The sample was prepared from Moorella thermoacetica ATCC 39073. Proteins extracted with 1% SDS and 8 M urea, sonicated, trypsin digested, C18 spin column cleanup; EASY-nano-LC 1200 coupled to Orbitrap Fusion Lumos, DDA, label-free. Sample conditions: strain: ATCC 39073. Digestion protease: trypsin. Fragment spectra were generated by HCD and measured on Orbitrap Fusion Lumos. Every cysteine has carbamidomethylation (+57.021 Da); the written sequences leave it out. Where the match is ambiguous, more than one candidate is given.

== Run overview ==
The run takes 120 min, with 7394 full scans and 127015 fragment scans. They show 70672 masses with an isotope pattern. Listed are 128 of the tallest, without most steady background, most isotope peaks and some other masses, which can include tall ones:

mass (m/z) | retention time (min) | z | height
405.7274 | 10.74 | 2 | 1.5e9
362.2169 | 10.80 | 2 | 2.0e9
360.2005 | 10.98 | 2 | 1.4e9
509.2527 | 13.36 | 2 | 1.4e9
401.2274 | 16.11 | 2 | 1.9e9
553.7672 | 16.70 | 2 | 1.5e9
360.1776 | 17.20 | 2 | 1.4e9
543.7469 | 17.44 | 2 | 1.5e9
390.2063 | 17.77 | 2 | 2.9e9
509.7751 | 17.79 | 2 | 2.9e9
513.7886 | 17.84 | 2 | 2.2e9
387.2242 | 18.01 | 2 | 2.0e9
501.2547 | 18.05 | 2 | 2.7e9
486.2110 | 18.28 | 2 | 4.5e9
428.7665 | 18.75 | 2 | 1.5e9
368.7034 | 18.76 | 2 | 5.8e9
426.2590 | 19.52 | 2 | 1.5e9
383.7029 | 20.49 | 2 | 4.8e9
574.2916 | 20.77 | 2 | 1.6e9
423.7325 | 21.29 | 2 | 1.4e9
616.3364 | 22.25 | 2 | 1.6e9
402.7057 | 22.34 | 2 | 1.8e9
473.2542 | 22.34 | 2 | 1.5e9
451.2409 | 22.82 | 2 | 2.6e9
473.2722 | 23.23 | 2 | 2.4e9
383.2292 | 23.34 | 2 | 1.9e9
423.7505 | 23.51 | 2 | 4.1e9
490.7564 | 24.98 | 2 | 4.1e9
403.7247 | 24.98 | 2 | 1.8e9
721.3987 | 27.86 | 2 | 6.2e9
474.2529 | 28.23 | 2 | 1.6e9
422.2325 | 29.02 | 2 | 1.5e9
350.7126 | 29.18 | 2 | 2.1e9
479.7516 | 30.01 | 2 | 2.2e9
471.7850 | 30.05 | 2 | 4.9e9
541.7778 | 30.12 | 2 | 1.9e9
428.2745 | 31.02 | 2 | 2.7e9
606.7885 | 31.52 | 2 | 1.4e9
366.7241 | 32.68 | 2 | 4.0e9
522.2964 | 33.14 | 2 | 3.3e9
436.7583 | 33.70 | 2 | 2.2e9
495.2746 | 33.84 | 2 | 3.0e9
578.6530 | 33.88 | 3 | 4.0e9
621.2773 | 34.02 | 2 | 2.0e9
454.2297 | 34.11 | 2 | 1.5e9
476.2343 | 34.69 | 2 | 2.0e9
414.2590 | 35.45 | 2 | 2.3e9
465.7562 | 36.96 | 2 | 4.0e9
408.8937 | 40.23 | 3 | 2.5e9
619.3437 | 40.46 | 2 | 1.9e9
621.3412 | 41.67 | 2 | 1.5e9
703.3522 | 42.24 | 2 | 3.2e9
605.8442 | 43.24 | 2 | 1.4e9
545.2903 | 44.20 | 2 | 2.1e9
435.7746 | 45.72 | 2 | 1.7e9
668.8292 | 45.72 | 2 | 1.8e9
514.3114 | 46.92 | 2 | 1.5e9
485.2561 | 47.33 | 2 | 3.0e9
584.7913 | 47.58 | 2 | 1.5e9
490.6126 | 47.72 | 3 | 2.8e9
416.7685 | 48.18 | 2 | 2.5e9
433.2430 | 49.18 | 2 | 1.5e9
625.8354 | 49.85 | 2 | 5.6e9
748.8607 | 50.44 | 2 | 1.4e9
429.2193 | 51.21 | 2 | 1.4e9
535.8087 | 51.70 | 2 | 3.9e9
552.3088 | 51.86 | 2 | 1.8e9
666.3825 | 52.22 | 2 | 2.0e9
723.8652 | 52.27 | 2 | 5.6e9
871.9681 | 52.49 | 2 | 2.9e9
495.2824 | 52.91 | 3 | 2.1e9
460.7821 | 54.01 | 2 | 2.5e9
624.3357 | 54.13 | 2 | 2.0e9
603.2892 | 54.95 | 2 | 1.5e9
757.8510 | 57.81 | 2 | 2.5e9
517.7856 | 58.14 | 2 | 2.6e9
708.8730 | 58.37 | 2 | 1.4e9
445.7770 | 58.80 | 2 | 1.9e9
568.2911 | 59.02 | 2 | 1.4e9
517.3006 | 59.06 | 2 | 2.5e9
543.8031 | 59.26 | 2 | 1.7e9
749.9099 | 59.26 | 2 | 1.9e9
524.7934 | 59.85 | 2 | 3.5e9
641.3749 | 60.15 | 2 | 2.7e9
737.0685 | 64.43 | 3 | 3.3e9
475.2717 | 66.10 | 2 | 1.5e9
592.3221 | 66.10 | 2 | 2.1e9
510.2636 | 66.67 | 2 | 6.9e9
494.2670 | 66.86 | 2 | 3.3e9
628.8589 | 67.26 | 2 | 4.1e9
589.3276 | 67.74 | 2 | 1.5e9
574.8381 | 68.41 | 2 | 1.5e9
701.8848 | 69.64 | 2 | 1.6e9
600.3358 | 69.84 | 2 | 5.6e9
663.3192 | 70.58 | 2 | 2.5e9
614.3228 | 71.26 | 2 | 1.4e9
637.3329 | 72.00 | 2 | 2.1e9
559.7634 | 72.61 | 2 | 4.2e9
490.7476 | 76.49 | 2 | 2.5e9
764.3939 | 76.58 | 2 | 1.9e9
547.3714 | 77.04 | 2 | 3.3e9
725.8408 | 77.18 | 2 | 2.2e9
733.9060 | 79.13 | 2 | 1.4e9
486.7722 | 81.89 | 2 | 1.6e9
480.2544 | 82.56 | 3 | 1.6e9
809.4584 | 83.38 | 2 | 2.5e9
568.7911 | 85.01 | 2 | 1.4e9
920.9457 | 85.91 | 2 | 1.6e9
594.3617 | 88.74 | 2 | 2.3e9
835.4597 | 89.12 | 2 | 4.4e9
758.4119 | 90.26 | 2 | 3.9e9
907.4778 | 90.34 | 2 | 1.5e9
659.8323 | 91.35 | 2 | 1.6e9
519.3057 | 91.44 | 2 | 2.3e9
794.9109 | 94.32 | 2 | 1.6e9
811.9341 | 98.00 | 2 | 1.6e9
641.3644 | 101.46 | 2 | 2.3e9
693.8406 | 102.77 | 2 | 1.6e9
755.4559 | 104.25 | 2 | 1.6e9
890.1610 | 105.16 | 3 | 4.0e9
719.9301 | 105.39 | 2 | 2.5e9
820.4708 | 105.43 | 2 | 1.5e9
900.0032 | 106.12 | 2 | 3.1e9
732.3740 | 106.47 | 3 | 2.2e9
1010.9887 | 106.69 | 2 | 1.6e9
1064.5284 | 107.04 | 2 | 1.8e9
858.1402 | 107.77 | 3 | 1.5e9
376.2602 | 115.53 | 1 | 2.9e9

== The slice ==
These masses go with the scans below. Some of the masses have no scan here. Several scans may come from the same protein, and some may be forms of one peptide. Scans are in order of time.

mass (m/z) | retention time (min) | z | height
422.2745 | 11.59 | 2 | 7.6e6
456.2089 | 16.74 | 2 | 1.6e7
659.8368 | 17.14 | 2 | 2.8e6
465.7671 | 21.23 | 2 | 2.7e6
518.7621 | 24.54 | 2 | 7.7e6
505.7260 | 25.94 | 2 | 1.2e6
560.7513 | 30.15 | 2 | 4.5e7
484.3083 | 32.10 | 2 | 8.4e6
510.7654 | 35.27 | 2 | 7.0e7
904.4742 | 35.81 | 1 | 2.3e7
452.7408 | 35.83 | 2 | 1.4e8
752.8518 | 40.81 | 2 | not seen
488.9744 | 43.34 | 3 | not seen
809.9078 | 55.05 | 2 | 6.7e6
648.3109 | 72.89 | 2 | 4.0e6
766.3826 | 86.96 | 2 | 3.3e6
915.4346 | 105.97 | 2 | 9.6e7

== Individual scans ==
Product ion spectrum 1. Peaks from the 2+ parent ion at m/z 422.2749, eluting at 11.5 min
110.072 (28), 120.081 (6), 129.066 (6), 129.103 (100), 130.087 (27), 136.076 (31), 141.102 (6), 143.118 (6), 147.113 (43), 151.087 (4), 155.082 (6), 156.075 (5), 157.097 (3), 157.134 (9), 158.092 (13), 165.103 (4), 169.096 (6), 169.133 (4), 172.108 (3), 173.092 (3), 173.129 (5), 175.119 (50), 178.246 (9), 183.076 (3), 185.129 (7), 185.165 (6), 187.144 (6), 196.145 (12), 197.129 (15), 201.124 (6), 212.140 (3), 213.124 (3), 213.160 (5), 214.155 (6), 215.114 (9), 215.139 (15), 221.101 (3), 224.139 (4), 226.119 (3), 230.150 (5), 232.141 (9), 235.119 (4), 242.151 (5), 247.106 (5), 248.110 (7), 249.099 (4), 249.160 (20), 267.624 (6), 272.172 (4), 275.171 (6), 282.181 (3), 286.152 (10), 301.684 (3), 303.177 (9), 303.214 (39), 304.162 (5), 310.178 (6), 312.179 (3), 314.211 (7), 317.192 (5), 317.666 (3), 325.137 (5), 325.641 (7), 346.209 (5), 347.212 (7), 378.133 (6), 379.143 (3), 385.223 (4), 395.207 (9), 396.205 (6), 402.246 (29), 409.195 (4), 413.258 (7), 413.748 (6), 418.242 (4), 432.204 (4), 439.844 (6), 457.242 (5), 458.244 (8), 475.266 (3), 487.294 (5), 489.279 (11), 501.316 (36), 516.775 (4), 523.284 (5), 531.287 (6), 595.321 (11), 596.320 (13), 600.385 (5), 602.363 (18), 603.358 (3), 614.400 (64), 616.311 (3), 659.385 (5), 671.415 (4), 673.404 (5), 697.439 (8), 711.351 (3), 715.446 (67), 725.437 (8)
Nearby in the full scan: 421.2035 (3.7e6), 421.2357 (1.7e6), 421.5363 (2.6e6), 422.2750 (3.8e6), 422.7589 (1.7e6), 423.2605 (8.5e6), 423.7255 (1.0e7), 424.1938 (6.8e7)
Top hit: KTLVVAGR
Match probability: 99%
Source protein: Polyribonucleotide nucleotidyltransferase (pnp, Q2RJL9)
Fragment annotation:
| m/z | ion |
|---|---|
| 175.119 | y1 |
| 232.141 | y2 |
| 303.177 | y3 |
| 402.246 | y4 |
| 501.316 | y5 |
| 614.400 | y6 |
| 715.446 | y7 |
| 230.150 | b2 |
| 158.092 | y1-NH3 |
| 215.114 | y2-NH3 |
| 286.152 | y3-NH3 |
| 385.223 | y4-NH3 |
| 697.439 | y7-H2O |
| 212.140 | b2-H2O |
| 213.124 | b2-NH3 |

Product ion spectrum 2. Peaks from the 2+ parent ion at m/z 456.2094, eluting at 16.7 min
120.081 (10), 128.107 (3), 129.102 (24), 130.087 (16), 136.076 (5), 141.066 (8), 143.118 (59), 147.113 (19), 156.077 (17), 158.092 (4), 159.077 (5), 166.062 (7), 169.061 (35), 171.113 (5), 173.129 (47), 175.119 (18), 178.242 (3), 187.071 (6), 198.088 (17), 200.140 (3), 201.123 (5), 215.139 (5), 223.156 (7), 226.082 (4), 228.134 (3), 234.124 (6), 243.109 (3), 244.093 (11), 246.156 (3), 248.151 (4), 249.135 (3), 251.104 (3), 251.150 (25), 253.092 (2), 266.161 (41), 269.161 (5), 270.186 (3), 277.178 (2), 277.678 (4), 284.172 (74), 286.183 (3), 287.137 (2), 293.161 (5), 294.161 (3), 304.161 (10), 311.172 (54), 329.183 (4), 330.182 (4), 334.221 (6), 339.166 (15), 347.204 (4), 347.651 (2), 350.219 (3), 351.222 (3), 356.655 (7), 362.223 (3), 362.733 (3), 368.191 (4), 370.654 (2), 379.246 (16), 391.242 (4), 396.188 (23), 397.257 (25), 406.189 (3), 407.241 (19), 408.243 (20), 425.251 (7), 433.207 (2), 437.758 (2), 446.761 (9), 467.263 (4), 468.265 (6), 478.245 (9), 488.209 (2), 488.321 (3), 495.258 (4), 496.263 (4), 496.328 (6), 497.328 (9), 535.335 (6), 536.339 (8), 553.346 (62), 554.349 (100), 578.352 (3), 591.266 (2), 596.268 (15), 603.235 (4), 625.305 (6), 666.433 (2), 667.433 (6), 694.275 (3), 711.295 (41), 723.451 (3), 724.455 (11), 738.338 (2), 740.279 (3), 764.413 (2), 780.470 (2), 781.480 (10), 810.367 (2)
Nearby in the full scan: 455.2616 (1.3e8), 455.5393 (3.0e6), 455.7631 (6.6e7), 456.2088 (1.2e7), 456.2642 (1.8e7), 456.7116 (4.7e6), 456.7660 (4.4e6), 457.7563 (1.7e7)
Top hit: TVDYEER
Match probability: 90%
Source protein: Polyribonucleotide nucleotidyltransferase (pnp, Q2RJL9)
Fragment annotation:
| m/z | ion |
|---|---|
| 175.119 | y1 |
| 304.161 | y2 |
| 433.207 | y3 |
| 596.268 | y4 |
| 711.295 | y5 |
| 810.367 | y6 |
| 201.123 | b2 |
| 158.092 | y1-NH3 |
| 287.137 | y2-NH3 |
| 694.275 | y5-NH3 |
| 173.129 | a2 |
| 136.076 | imm(Y) |

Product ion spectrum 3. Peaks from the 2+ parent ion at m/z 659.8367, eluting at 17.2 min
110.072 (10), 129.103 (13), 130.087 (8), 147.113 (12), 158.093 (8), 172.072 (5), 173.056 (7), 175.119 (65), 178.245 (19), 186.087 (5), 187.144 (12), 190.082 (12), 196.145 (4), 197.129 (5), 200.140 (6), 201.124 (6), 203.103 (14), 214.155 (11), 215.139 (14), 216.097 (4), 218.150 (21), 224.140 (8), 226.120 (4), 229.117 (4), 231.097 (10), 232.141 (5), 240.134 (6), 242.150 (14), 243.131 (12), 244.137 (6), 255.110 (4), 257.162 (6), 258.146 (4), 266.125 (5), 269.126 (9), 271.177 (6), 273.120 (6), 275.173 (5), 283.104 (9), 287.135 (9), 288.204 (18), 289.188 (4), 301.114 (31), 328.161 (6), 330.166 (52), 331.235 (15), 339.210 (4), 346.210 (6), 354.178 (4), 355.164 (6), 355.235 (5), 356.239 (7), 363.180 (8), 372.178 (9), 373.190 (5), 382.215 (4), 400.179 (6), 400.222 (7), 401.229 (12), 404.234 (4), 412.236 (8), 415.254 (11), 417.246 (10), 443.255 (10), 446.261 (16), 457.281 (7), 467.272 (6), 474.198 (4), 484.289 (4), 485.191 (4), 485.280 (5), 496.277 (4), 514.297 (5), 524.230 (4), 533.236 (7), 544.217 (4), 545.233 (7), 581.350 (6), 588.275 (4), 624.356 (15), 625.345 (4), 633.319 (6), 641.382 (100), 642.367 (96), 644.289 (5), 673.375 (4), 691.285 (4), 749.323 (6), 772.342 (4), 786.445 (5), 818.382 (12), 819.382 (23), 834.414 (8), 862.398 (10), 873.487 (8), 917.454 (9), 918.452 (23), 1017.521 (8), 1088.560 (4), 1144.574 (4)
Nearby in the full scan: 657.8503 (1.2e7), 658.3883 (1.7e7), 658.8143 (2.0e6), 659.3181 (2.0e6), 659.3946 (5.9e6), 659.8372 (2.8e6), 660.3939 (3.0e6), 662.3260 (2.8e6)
Top hit: TESQSLNNVAQK
Match probability: 85%
Source protein: Methyl-accepting chemotaxis sensory transducer (Moth_1487, Q2RIE3)
Fragment annotation:
| m/z | ion |
|---|---|
| 147.113 | y1 |
| 275.173 | y2 |
| 346.210 | y3 |
| 673.375 | y6 |
| 786.445 | y7 |
| 873.487 | y8 |
| 1088.560 | y10 |
| 231.097 | b2 |
| 129.103 | y1-H2O |
| 130.087 | y1-NH3 |
| 257.162 | y2-H2O |
| 258.146 | y2-NH3 |
| 203.103 | a2 |
Another precursor seems to contribute: DGQVVGEGYHQK (2+, m/z 658.82): b2 173.056, b3 301.114, y7 818.382, y8 917.454, y10 1144.574

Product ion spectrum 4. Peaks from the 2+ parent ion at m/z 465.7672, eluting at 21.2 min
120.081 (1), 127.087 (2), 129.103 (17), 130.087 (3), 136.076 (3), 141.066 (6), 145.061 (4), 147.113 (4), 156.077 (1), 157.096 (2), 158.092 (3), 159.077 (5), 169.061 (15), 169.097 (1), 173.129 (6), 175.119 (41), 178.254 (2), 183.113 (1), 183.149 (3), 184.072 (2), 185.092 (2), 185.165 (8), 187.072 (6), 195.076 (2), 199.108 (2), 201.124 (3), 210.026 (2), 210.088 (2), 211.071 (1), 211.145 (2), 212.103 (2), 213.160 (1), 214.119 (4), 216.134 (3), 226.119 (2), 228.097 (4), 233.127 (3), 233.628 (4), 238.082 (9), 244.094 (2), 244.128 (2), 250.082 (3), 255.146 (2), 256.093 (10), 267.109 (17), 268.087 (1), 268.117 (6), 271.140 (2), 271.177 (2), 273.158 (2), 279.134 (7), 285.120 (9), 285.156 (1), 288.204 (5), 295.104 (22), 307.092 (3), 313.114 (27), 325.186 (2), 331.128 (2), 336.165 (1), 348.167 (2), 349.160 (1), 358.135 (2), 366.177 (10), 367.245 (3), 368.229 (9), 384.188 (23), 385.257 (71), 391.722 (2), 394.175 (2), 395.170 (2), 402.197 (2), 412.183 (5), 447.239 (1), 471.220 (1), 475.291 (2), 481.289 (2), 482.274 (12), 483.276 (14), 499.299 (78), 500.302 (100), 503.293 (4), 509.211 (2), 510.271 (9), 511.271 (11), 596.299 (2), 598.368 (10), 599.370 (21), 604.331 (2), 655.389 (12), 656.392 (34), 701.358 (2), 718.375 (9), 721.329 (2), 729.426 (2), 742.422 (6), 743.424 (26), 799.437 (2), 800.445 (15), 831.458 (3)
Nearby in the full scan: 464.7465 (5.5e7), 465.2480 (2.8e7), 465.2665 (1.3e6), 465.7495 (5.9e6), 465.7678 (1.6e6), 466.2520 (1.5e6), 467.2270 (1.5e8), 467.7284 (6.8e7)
Top hit: VLNENLTK
Match probability: 80%
Source protein: Methyl-accepting chemotaxis sensory transducer (Moth_1487, Q2RIE3), if the peptide is right
Fragment annotation:
| m/z | ion |
|---|---|
| 147.113 | y1 |
| 475.291 | y4 |
| 604.331 | y5 |
| 718.375 | y6 |
| 831.458 | y7 |
| 213.160 | b2 |
| 129.103 | y1-H2O |
| 130.087 | y1-NH3 |
| 185.165 | a2 |
Another precursor seems to contribute: EGSGVNPLR (2+, m/z 464.75): y1 175.119, b2 187.072, y2 288.204, b4 331.128, y3 385.257, y4 499.299, y5 598.368, y6 655.389, y7 742.422

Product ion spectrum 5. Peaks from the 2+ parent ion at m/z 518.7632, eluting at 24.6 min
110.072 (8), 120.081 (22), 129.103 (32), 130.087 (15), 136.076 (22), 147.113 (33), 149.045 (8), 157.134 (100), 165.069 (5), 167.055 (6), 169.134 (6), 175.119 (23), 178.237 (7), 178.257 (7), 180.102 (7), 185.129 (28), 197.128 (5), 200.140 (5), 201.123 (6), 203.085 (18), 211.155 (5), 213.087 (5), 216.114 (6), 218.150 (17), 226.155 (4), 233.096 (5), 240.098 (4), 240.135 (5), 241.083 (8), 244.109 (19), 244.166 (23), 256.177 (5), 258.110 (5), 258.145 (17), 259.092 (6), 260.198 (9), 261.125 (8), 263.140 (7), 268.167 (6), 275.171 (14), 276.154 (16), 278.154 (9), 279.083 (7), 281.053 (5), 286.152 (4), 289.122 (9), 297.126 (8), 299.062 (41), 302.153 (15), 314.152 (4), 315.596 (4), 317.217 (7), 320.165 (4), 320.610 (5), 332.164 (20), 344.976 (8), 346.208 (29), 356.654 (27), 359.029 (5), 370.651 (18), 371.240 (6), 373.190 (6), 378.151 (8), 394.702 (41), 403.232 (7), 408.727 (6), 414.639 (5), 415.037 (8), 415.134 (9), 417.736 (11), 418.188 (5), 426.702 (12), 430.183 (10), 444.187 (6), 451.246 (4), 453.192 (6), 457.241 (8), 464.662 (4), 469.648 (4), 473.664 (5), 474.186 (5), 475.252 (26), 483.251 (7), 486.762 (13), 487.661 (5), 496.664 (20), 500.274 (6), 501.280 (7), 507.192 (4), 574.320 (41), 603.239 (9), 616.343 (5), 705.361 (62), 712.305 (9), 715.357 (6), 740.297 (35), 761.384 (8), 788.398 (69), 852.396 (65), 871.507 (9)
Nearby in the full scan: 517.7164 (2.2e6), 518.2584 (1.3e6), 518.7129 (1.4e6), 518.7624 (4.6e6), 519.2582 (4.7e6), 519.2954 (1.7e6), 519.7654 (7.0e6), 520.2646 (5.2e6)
Top hit: AIM[Oxidation]MVEAGAK
Match probability: 99%
Source protein: Polyribonucleotide nucleotidyltransferase (pnp, Q2RJL9)
Fragment annotation:
| m/z | ion |
|---|---|
| 147.113 | y1 |
| 218.150 | y2 |
| 275.171 | y3 |
| 346.208 | y4 |
| 475.252 | y5 |
| 574.320 | y6 |
| 705.361 | y7 |
| 852.396 | y8 |
| 426.702 | y8++ |
| 185.129 | b2 |
| 332.164 | b3 |
| 129.103 | y1-H2O |
| 130.087 | y1-NH3 |
| 200.140 | y2-H2O |
| 201.123 | y2-NH3 |
| 258.145 | y3-NH3 |
| 457.241 | y5-H2O |
| 788.398 | y8-CH4SO |
| 394.702 | y8-CH4SO++ |
| 418.188 | y8-NH3++ |
| 268.167 | b3-CH4SO |
| 314.152 | b3-H2O |
| 157.134 | a2 |
| 486.762 | prec-CH4SO++ |
| 240.098 | int EAG-H2O |
| 258.110 | int EAG |
| 378.151 | int M[Oxidation]MV |
| 507.192 | int M[Oxidation]MVE |

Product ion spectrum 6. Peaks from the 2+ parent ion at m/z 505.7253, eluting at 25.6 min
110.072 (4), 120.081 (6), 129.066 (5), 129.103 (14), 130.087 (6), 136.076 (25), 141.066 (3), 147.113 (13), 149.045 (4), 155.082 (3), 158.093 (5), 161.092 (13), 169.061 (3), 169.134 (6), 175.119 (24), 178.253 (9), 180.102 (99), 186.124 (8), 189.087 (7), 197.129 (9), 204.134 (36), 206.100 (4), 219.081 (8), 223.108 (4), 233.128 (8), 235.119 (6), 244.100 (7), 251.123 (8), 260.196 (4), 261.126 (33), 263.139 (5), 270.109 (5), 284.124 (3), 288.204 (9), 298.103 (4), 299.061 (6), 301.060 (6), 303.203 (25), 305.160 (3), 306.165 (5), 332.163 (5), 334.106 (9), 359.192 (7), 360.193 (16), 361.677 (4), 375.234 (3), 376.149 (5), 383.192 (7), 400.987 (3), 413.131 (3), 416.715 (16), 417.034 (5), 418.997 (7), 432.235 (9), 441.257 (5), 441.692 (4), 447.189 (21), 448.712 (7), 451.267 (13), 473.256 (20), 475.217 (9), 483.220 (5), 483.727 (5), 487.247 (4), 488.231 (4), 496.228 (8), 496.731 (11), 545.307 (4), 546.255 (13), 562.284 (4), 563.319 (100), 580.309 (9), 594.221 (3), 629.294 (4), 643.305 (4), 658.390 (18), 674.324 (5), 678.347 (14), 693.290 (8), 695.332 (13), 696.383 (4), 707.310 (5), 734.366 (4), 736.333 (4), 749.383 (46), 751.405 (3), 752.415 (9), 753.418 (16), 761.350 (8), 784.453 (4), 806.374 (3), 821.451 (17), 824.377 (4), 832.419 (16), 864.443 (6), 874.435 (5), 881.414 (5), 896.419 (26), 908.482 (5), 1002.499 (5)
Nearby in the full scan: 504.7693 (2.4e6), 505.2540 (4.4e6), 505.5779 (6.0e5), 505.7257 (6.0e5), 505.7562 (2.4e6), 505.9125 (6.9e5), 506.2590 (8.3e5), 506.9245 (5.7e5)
Top hit: EGEDEYIR
Match probability: 90%
Source protein: Methyl-accepting chemotaxis sensory transducer (Moth_1487, Q2RIE3)
Fragment annotation:
| m/z | ion |
|---|---|
| 175.119 | y1 |
| 288.204 | y2 |
| 451.267 | y3 |
| 580.309 | y4 |
| 695.332 | y5 |
| 824.377 | y6 |
| 158.093 | y1-NH3 |
| 806.374 | y6-H2O |
| 169.061 | b2-H2O |
| 298.103 | b3-H2O |
| 413.131 | b4-H2O |
| 136.076 | imm(Y) |
Another precursor seems to contribute: IM[Oxidation]ADPYVGK (2+, m/z 505.25): y1 147.113, y2 204.134, b2 261.126, y3 303.203, b3 332.163, b4 447.189, y5 563.319, y6 678.347, b6 707.310, y7 749.383, y8 896.419

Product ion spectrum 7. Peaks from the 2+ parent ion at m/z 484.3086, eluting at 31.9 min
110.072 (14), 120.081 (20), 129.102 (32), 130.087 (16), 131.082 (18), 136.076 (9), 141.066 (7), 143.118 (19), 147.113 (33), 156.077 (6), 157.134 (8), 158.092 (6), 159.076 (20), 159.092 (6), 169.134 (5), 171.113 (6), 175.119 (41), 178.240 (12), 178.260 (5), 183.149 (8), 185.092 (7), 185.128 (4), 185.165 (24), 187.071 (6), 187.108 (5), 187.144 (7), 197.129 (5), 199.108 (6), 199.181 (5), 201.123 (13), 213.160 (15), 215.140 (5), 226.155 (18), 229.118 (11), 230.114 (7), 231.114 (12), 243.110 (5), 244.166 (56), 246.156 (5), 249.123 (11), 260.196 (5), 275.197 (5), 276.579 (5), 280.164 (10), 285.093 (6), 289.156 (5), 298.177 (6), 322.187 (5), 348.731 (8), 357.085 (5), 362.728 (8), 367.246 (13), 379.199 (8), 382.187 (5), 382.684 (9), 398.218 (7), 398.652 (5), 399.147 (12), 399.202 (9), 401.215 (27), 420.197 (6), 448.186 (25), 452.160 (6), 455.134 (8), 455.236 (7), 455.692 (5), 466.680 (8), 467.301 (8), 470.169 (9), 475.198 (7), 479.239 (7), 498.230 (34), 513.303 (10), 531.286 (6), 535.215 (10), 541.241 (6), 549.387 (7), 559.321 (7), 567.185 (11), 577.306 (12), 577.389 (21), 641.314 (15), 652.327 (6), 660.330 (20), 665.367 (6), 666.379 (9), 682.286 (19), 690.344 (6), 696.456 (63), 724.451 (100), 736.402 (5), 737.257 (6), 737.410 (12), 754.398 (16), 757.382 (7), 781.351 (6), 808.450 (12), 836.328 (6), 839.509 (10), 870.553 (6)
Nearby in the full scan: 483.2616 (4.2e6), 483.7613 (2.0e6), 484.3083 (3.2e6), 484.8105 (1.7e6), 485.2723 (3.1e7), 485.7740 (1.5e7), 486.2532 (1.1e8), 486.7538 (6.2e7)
Top hit: PIRPLFPK
Match probability: 98%
Source protein: Polyribonucleotide nucleotidyltransferase (pnp, Q2RJL9)
Fragment annotation:
| m/z | ion |
|---|---|
| 147.113 | y1 |
| 244.166 | y2 |
| 870.553 | y7 |
| 367.246 | b3 |
| 724.451 | b6 |
| 362.728 | b6++ |
| 129.102 | y1-H2O |
| 130.087 | y1-NH3 |
| 226.155 | y2-H2O |
| 183.149 | a2 |
| 696.456 | a6 |
| 120.081 | imm(F) |

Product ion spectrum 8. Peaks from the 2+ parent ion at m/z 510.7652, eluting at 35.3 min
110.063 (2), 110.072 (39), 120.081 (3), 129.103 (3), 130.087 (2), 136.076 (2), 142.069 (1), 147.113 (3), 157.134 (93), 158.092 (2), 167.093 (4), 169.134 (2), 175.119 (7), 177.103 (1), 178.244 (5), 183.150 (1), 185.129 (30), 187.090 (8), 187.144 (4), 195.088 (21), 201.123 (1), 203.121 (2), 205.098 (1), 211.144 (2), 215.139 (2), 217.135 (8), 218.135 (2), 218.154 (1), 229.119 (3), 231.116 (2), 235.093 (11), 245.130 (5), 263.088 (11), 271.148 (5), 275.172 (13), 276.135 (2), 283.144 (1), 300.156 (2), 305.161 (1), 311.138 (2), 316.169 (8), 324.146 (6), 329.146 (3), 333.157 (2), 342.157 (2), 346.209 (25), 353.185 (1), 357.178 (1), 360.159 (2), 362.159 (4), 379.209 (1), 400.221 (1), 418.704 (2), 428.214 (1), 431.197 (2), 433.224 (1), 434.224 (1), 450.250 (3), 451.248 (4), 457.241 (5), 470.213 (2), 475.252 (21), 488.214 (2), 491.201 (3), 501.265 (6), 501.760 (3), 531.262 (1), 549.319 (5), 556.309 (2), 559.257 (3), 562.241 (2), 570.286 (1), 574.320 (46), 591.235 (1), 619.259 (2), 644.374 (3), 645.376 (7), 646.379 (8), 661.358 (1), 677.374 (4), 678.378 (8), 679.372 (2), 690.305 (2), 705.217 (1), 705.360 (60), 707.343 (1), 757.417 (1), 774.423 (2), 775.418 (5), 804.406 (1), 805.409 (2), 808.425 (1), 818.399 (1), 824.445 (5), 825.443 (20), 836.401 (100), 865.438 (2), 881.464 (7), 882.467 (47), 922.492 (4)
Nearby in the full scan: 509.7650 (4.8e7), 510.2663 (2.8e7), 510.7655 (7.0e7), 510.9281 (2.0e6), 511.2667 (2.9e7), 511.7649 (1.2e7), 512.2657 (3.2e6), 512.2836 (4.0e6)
Relative to scan 5, this peptide measures about 16.00 Da lighter. The peaks in common include scan 5's b2, y1, y3, y4, y5, y6 and y7. Moved by the same mass, divided by the ion's charge: scan 5's b3 to 316.169, y8 to 836.401, y8++ to 418.704.
Top hit: AIMMVEAGAK
Match probability: 99%
Source protein: Polyribonucleotide nucleotidyltransferase (pnp, Q2RJL9)
Fragment annotation:
| m/z | ion |
|---|---|
| 147.113 | y1 |
| 275.172 | y3 |
| 346.209 | y4 |
| 475.252 | y5 |
| 574.320 | y6 |
| 705.360 | y7 |
| 353.185 | y7++ |
| 836.401 | y8 |
| 418.704 | y8++ |
| 185.129 | b2 |
| 316.169 | b3 |
| 129.103 | y1-H2O |
| 130.087 | y1-NH3 |
| 201.123 | y2-NH3 |
| 457.241 | y5-H2O |
| 556.309 | y6-H2O |
| 818.399 | y8-H2O |
| 157.134 | a2 |
| 501.760 | prec-H2O++ |
| 203.121 | int MV-CO |
| 217.135 | int IM-CO |
| 229.119 | int VE |
| 231.116 | int MV |
| 235.093 | int MM-CO |
| 245.130 | int IM |
| 263.088 | int MM |
| 300.156 | int VEA |
| 329.146 | int EAGA |
| 357.178 | int VEAG |
| 360.159 | int MVE |
| 362.159 | int MMV |
| 431.197 | int MVEA |
| 491.201 | int MMVE |

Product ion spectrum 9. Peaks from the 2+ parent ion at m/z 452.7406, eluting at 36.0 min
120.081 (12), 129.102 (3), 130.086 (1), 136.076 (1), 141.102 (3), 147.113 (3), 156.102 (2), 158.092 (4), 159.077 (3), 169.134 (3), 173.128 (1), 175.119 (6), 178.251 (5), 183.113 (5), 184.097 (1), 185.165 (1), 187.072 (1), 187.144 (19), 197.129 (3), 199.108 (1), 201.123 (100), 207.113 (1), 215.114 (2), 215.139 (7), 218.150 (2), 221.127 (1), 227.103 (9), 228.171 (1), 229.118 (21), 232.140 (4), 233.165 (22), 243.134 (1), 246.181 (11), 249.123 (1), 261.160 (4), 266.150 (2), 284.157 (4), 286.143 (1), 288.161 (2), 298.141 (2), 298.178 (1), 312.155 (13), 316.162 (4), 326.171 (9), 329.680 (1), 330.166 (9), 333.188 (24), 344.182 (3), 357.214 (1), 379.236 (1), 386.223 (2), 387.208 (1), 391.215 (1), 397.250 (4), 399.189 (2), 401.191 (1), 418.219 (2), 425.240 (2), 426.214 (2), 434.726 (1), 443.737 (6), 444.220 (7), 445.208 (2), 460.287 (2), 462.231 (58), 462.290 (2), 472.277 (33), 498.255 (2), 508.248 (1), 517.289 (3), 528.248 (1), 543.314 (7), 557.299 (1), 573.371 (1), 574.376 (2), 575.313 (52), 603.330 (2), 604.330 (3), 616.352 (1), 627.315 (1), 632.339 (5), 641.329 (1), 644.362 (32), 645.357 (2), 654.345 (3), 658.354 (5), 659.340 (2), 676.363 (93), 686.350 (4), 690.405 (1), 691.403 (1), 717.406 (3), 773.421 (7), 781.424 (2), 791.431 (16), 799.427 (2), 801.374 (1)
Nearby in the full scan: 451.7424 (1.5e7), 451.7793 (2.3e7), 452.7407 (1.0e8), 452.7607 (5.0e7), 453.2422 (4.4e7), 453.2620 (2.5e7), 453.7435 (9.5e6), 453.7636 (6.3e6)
Top hit: DLTLETGR
Match probability: 99%
Source protein: Polyribonucleotide nucleotidyltransferase (pnp, Q2RJL9)
Fragment annotation:
| m/z | ion |
|---|---|
| 175.119 | y1 |
| 232.140 | y2 |
| 333.188 | y3 |
| 462.231 | y4 |
| 575.313 | y5 |
| 288.161 | y5++ |
| 676.363 | y6 |
| 229.118 | b2 |
| 330.166 | b3 |
| 158.092 | y1-NH3 |
| 215.114 | y2-NH3 |
| 316.162 | y3-NH3 |
| 444.220 | y4-H2O |
| 445.208 | y4-NH3 |
| 557.299 | y5-H2O |
| 658.354 | y6-H2O |
| 659.340 | y6-NH3 |
| 329.680 | y6-H2O++ |
| 386.223 | y7-H2O++ |
| 312.155 | b3-H2O |
| 425.240 | b4-H2O |
| 201.123 | a2 |
| 443.737 | prec-H2O++ |
| 159.077 | int TG |
| 187.144 | int LT-CO |
| 197.129 | int LT-H2O |
| 215.139 | int LT |
| 243.134 | int LE |
| 326.171 | int TLE-H2O |
| 344.182 | int TLE |
Another precursor seems to contribute: IFTAPEVK (2+, m/z 452.76): y1 147.113, y2 246.181, b2 261.160, y4 472.277, y5 543.314, y6 644.362, y7 791.431

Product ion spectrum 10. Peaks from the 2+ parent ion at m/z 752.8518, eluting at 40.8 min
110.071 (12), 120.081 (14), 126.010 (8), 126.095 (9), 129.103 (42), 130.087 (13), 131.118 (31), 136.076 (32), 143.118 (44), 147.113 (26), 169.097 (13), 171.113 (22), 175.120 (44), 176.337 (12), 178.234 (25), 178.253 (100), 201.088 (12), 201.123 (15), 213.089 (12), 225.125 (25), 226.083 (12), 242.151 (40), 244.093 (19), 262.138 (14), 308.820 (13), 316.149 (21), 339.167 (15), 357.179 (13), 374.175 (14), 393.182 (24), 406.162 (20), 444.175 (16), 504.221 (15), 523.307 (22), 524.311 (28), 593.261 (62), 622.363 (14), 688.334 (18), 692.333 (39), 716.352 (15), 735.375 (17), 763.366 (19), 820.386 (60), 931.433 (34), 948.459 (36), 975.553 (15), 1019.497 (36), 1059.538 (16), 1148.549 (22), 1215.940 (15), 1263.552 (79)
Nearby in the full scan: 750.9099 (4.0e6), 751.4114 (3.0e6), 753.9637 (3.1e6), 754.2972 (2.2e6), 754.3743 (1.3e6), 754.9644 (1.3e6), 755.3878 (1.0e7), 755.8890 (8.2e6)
Top hit: IQDEAQGAVAEMDK
Match probability: 99%
Source protein: Methyl-accepting chemotaxis sensory transducer (Moth_1487, Q2RIE3)
Fragment annotation:
| m/z | ion |
|---|---|
| 147.113 | y1 |
| 262.138 | y2 |
| 393.182 | y3 |
| 593.261 | y5 |
| 692.333 | y6 |
| 763.366 | y7 |
| 820.386 | y8 |
| 948.459 | y9 |
| 1019.497 | y10 |
| 1263.552 | y12 |
| 242.151 | b2 |
| 357.179 | b3 |
| 129.103 | y1-H2O |
| 130.087 | y1-NH3 |
| 504.221 | y4-H2O |
| 931.433 | y9-NH3 |
| 225.125 | b2-NH3 |
| 339.167 | b3-H2O |
| 143.118 | int AV-CO |
| 171.113 | int AV |
| 201.088 | int EA |
| 244.093 | int QD |
| 444.175 | int QDEA |

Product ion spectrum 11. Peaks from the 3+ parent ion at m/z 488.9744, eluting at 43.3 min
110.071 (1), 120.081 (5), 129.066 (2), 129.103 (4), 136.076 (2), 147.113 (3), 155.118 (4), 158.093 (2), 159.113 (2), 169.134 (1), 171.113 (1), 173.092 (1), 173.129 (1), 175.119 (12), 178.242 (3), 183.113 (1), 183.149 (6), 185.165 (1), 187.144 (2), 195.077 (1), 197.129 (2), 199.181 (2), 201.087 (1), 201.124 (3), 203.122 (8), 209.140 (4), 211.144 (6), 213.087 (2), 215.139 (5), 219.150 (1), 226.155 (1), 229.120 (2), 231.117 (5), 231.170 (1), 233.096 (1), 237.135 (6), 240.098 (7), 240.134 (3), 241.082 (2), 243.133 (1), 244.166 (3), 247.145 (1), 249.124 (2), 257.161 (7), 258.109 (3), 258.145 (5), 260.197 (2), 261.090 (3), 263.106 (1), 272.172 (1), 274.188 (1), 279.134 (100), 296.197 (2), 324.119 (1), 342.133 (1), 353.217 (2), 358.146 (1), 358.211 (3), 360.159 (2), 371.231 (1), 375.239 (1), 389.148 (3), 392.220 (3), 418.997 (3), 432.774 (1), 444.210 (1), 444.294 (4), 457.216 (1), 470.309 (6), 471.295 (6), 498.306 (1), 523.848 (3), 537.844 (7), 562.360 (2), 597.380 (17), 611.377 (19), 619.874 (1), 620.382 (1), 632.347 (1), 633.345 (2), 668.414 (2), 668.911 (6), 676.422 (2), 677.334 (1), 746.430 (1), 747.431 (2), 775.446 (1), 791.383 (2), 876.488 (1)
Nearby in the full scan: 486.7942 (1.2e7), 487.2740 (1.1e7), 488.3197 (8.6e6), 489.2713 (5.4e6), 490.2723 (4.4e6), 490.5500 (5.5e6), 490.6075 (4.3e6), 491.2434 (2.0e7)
Relative to scan 7, this peptide measures about 497.30 Da heavier. Recurring here: that scan's y1 and y2. Shifted by that mass, divided by the ion's charge: that scan's b6++ to 611.377 (b10++ here).
Top hit: LIDRPIRPLFPK
Match probability: 90%
Source protein: Polyribonucleotide nucleotidyltransferase (pnp, Q2RJL9)
Fragment annotation:
| m/z | ion |
|---|---|
| 147.113 | y1 |
| 244.166 | y2 |
| 562.360 | y9++ |
| 375.239 | y9+++ |
| 619.874 | y10++ |
| 676.422 | y11++ |
| 498.306 | b4 |
| 432.774 | b7++ |
| 537.844 | b9++ |
| 611.377 | b10++ |
| 129.103 | y1-H2O |
| 226.155 | y2-H2O |
| 199.181 | a2 |
| 470.309 | a4 |
| 120.081 | imm(F) |

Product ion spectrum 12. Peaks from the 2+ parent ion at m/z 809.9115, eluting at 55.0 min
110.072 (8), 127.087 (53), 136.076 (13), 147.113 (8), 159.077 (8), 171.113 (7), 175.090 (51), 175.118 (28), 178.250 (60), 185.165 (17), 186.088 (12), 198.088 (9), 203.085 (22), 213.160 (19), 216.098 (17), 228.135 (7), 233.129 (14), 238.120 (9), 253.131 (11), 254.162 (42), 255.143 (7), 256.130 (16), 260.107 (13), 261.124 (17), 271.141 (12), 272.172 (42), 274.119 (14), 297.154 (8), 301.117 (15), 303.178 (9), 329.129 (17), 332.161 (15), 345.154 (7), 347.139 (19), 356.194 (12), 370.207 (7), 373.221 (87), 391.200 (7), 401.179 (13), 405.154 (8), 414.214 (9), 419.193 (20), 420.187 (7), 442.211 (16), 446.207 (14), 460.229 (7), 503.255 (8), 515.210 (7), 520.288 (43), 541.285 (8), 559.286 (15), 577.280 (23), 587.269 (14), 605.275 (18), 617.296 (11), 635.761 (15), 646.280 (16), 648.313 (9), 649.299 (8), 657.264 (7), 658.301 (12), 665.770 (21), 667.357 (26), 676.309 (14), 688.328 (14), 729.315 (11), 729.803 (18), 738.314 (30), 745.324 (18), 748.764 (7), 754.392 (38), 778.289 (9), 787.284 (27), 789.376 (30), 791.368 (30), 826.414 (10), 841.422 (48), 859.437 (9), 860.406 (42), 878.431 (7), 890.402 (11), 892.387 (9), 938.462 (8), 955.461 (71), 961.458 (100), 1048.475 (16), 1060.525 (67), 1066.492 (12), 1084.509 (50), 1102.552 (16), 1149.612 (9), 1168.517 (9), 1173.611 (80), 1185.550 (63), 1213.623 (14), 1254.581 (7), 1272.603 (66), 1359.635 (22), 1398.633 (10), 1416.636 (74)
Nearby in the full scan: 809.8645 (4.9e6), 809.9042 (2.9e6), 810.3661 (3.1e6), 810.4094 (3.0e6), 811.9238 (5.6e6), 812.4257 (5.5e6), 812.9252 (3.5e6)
Top hit: GGTMVLVTATASEEPR
Match probability: 99%
Source protein: Polyribonucleotide nucleotidyltransferase (pnp, Q2RJL9)
Fragment annotation:
| m/z | ion |
|---|---|
| 175.118 | y1 |
| 272.172 | y2 |
| 617.296 | y5 |
| 688.328 | y6 |
| 789.376 | y7 |
| 860.406 | y8 |
| 961.458 | y9 |
| 1060.525 | y10 |
| 1173.611 | y11 |
| 216.098 | b3 |
| 347.139 | b4 |
| 446.207 | b5 |
| 559.286 | b6 |
| 254.162 | y2-H2O |
| 255.143 | y2-NH3 |
| 198.088 | b3-H2O |
| 329.129 | b4-H2O |
| 541.285 | b6-H2O |
| 332.161 | int TMV |

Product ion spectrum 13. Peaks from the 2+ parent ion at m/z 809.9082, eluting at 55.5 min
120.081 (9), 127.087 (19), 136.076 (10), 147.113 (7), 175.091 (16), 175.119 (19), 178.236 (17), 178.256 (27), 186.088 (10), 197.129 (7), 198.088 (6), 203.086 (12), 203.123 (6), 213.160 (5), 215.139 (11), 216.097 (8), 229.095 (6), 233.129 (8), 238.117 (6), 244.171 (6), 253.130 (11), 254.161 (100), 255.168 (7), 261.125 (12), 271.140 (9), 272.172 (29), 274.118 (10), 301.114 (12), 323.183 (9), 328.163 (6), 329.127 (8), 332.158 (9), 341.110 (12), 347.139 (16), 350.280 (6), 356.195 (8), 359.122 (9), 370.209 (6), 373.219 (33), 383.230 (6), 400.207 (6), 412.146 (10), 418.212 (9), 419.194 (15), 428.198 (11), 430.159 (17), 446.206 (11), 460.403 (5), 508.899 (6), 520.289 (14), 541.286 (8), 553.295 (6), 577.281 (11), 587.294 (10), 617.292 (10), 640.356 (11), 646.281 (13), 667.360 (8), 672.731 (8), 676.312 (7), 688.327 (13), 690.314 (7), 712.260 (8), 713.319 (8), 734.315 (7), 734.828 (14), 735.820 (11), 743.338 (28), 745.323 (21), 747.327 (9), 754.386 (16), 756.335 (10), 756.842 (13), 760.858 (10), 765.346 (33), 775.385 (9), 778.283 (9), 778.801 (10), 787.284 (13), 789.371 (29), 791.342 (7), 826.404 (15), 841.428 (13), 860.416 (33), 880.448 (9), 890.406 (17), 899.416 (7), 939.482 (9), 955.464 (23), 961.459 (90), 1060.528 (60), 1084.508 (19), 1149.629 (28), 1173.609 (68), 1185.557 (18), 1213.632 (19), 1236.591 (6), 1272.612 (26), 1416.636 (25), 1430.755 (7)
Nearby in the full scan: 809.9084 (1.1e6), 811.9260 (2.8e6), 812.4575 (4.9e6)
Same precursor as scan 12. Shared peaks include scan 12's y2, y5, y6, y7, y8, y9, y10 and y11.
Top hit: GGTMVLVTATASEEPR
Match probability: 99%
Source protein: Polyribonucleotide nucleotidyltransferase (pnp, Q2RJL9)
Fragment annotation:
| m/z | ion |
|---|---|
| 175.119 | y1 |
| 272.172 | y2 |
| 617.292 | y5 |
| 688.327 | y6 |
| 789.371 | y7 |
| 860.416 | y8 |
| 961.459 | y9 |
| 1060.528 | y10 |
| 1173.609 | y11 |
| 216.097 | b3 |
| 347.139 | b4 |
| 446.206 | b5 |
| 254.161 | y2-H2O |
| 198.088 | b3-H2O |
| 329.127 | b4-H2O |
| 428.198 | b5-H2O |
| 541.286 | b6-H2O |
| 640.356 | b7-H2O |
| 418.212 | a5 |

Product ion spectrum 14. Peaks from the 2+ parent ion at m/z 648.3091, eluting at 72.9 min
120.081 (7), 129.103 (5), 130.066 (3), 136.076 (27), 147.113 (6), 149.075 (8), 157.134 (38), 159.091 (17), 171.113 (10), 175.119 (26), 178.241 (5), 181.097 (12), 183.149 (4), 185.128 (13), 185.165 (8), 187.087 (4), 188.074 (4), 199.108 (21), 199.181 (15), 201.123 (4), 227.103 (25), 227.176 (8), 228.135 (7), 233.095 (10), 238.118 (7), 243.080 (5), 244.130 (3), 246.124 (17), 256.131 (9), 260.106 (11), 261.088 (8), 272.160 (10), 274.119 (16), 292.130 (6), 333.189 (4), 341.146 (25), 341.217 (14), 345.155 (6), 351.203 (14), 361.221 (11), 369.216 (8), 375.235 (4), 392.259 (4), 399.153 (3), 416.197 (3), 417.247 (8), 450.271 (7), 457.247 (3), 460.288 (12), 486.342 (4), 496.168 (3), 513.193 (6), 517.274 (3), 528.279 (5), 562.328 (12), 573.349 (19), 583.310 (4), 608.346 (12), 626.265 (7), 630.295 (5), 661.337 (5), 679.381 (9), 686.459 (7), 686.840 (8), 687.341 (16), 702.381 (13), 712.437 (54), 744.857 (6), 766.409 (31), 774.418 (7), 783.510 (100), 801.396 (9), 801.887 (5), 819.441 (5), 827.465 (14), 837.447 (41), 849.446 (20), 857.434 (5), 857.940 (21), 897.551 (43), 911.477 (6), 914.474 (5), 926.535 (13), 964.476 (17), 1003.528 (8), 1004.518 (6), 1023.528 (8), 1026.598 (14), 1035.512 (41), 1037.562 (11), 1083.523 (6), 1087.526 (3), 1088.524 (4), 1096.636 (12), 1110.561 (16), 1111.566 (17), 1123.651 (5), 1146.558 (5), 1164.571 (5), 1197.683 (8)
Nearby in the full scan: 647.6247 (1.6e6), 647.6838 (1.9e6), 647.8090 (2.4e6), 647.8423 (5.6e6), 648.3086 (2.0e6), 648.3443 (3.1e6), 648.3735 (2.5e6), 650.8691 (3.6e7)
Top hit: no confident match
A peptide near this m/z would explain some peaks: MQADFEGVLER (2+, m/z 647.81): y1 175.119, b2 260.106, y3 417.247, y6 702.381, y7 849.446, y8 964.476, y9 1035.512

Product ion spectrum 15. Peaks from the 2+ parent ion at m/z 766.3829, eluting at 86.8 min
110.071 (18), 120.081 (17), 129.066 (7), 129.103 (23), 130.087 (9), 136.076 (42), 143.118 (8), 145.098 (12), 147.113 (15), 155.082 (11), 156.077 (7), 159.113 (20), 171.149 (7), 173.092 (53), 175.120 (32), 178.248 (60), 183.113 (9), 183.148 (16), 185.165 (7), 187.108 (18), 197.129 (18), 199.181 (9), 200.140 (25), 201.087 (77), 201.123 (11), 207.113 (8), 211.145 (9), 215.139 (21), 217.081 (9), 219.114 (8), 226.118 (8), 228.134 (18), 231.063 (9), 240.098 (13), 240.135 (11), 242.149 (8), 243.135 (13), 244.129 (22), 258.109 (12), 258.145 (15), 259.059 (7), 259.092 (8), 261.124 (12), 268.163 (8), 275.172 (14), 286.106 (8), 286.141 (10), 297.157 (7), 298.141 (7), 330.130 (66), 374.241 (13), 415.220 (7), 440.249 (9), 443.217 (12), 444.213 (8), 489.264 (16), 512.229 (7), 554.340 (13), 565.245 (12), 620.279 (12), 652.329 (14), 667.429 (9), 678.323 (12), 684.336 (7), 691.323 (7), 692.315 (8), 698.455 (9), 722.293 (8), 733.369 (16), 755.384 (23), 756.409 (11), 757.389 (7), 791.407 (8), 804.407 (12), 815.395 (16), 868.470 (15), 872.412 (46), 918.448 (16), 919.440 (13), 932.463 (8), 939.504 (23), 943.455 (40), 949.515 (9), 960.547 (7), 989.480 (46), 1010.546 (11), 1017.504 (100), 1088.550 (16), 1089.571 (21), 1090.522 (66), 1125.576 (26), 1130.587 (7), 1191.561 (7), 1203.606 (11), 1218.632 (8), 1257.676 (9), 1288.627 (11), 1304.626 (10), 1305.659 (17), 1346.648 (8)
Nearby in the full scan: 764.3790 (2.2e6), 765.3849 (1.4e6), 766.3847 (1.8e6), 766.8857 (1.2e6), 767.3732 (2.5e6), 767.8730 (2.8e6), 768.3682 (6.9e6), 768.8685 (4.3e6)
Top hit: SVEQVANAIQDMAR
Match probability: 90%
Source protein: Methyl-accepting chemotaxis sensory transducer (Moth_1487, Q2RIE3)
Fragment annotation:
| m/z | ion |
|---|---|
| 175.120 | y1 |
| 620.279 | y5 |
| 733.369 | y6 |
| 804.407 | y7 |
| 918.448 | y8 |
| 989.480 | y9 |
| 1088.550 | y10 |
| 187.108 | b2 |
| 444.213 | b4 |
| 298.141 | b3-H2O |
| 159.113 | a2 |
Another precursor seems to contribute: AEEIFAGYYDVQK (2+, m/z 766.87): y1 147.113, b2 201.087, y2 275.172, b3 330.130, y3 374.241, b4 443.217, y4 489.264, y5 652.329, y6 815.395, y7 872.412, y8 943.455, y9 1090.522, y10 1203.606

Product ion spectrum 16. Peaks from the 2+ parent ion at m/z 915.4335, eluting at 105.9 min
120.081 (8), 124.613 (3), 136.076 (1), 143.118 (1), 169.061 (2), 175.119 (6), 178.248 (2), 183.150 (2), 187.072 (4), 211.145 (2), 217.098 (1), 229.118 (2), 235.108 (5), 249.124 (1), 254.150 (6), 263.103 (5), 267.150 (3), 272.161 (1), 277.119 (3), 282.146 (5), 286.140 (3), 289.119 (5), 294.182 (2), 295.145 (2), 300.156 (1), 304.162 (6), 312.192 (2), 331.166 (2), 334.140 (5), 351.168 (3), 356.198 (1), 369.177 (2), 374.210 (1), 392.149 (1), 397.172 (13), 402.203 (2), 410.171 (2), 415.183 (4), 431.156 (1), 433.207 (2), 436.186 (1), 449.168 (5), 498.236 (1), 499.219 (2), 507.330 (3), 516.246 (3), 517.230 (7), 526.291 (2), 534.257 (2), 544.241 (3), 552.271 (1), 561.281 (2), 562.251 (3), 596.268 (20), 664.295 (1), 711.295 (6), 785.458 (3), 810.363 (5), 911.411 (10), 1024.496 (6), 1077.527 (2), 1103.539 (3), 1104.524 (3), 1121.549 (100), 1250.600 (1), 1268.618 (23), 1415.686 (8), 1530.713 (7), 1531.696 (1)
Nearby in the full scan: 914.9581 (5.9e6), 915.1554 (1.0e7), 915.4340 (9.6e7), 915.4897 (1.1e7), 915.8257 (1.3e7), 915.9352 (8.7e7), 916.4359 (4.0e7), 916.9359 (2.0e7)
Relative to scan 2, this peptide measures about 918.45 Da heavier. Recurring here: scan 2's y1, y2, y3, y4, y5 and y6.
Top hit: EGIDFFPLTVDYEER
Match probability: 99%
Source protein: Polyribonucleotide nucleotidyltransferase (pnp, Q2RJL9)
Fragment annotation:
| m/z | ion |
|---|---|
| 175.119 | y1 |
| 304.162 | y2 |
| 433.207 | y3 |
| 596.268 | y4 |
| 711.295 | y5 |
| 810.363 | y6 |
| 911.411 | y7 |
| 1024.496 | y8 |
| 1121.549 | y9 |
| 561.281 | y9++ |
| 1268.618 | y10 |
| 1415.686 | y11 |
| 1530.713 | y12 |
| 187.072 | b2 |
| 300.156 | b3 |
| 415.183 | b4 |
| 562.251 | b5 |
| 1103.539 | y9-H2O |
| 1104.524 | y9-NH3 |
| 552.271 | y9-H2O++ |
| 1250.600 | y10-H2O |
| 169.061 | b2-H2O |
| 282.146 | b3-H2O |
| 397.172 | b4-H2O |
| 544.241 | b5-H2O |
| 272.161 | a3 |
| 534.257 | a5 |
| 183.150 | int PL-CO |
| 211.145 | int PL |
| 229.118 | int ID |
| 235.108 | int DF-CO |
| 263.103 | int DF |
| 267.150 | int FF-CO |
| 286.140 | int GID |
| 294.182 | int PLT-H2O |
| 295.145 | int FF |
| 312.192 | int PLT |
| 410.171 | int DFF |
| 526.291 | int PLTVD |
| 120.081 | imm(F) |
| 136.076 | imm(Y) |

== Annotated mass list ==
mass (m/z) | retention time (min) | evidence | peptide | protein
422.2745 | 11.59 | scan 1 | KTLVVAGR | pnp
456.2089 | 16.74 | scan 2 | TVDYEER | pnp
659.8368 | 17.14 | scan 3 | TESQSLNNVAQK | Methyl-accepting chemotaxis sensory transducer (Q2RIE3)
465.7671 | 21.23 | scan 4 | VLNENLTK (uncertain) | Methyl-accepting chemotaxis sensory transducer (Q2RIE3), if the peptide is right
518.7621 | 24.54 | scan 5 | AIM[Oxidation]MVEAGAK | pnp
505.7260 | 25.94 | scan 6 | EGEDEYIR | Methyl-accepting chemotaxis sensory transducer (Q2RIE3)
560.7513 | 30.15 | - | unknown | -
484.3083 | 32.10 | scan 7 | PIRPLFPK | pnp
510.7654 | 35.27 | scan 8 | AIMMVEAGAK | pnp
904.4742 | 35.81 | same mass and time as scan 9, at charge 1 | DLTLETGR | pnp
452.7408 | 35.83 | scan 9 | DLTLETGR | pnp
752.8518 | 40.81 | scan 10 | IQDEAQGAVAEMDK | Methyl-accepting chemotaxis sensory transducer (Q2RIE3)
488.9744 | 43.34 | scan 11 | LIDRPIRPLFPK | pnp
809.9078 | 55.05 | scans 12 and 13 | GGTMVLVTATASEEPR | pnp
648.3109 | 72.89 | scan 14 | unknown | -
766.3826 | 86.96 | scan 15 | SVEQVANAIQDMAR | Methyl-accepting chemotaxis sensory transducer (Q2RIE3)
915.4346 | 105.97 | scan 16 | EGIDFFPLTVDYEER | pnp

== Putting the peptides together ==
- Scans 1, 2, 5, 7, 8, 9, 11, 12, 13 and 16: 8 peptides of Polyribonucleotide nucleotidyltransferase (pnp, Q2RJL9). These scans cover residues 7-22, 36-66, 94-105 and 185-194 of its 747 residues.
- Scans 3, 6, 10 and 15: 4 peptides of Methyl-accepting chemotaxis sensory transducer (Moth_1487, Q2RIE3). These scans cover residues 219-230, 236-243, 380-393 and 538-551 of its 659 residues. Scan 4 may belong here too.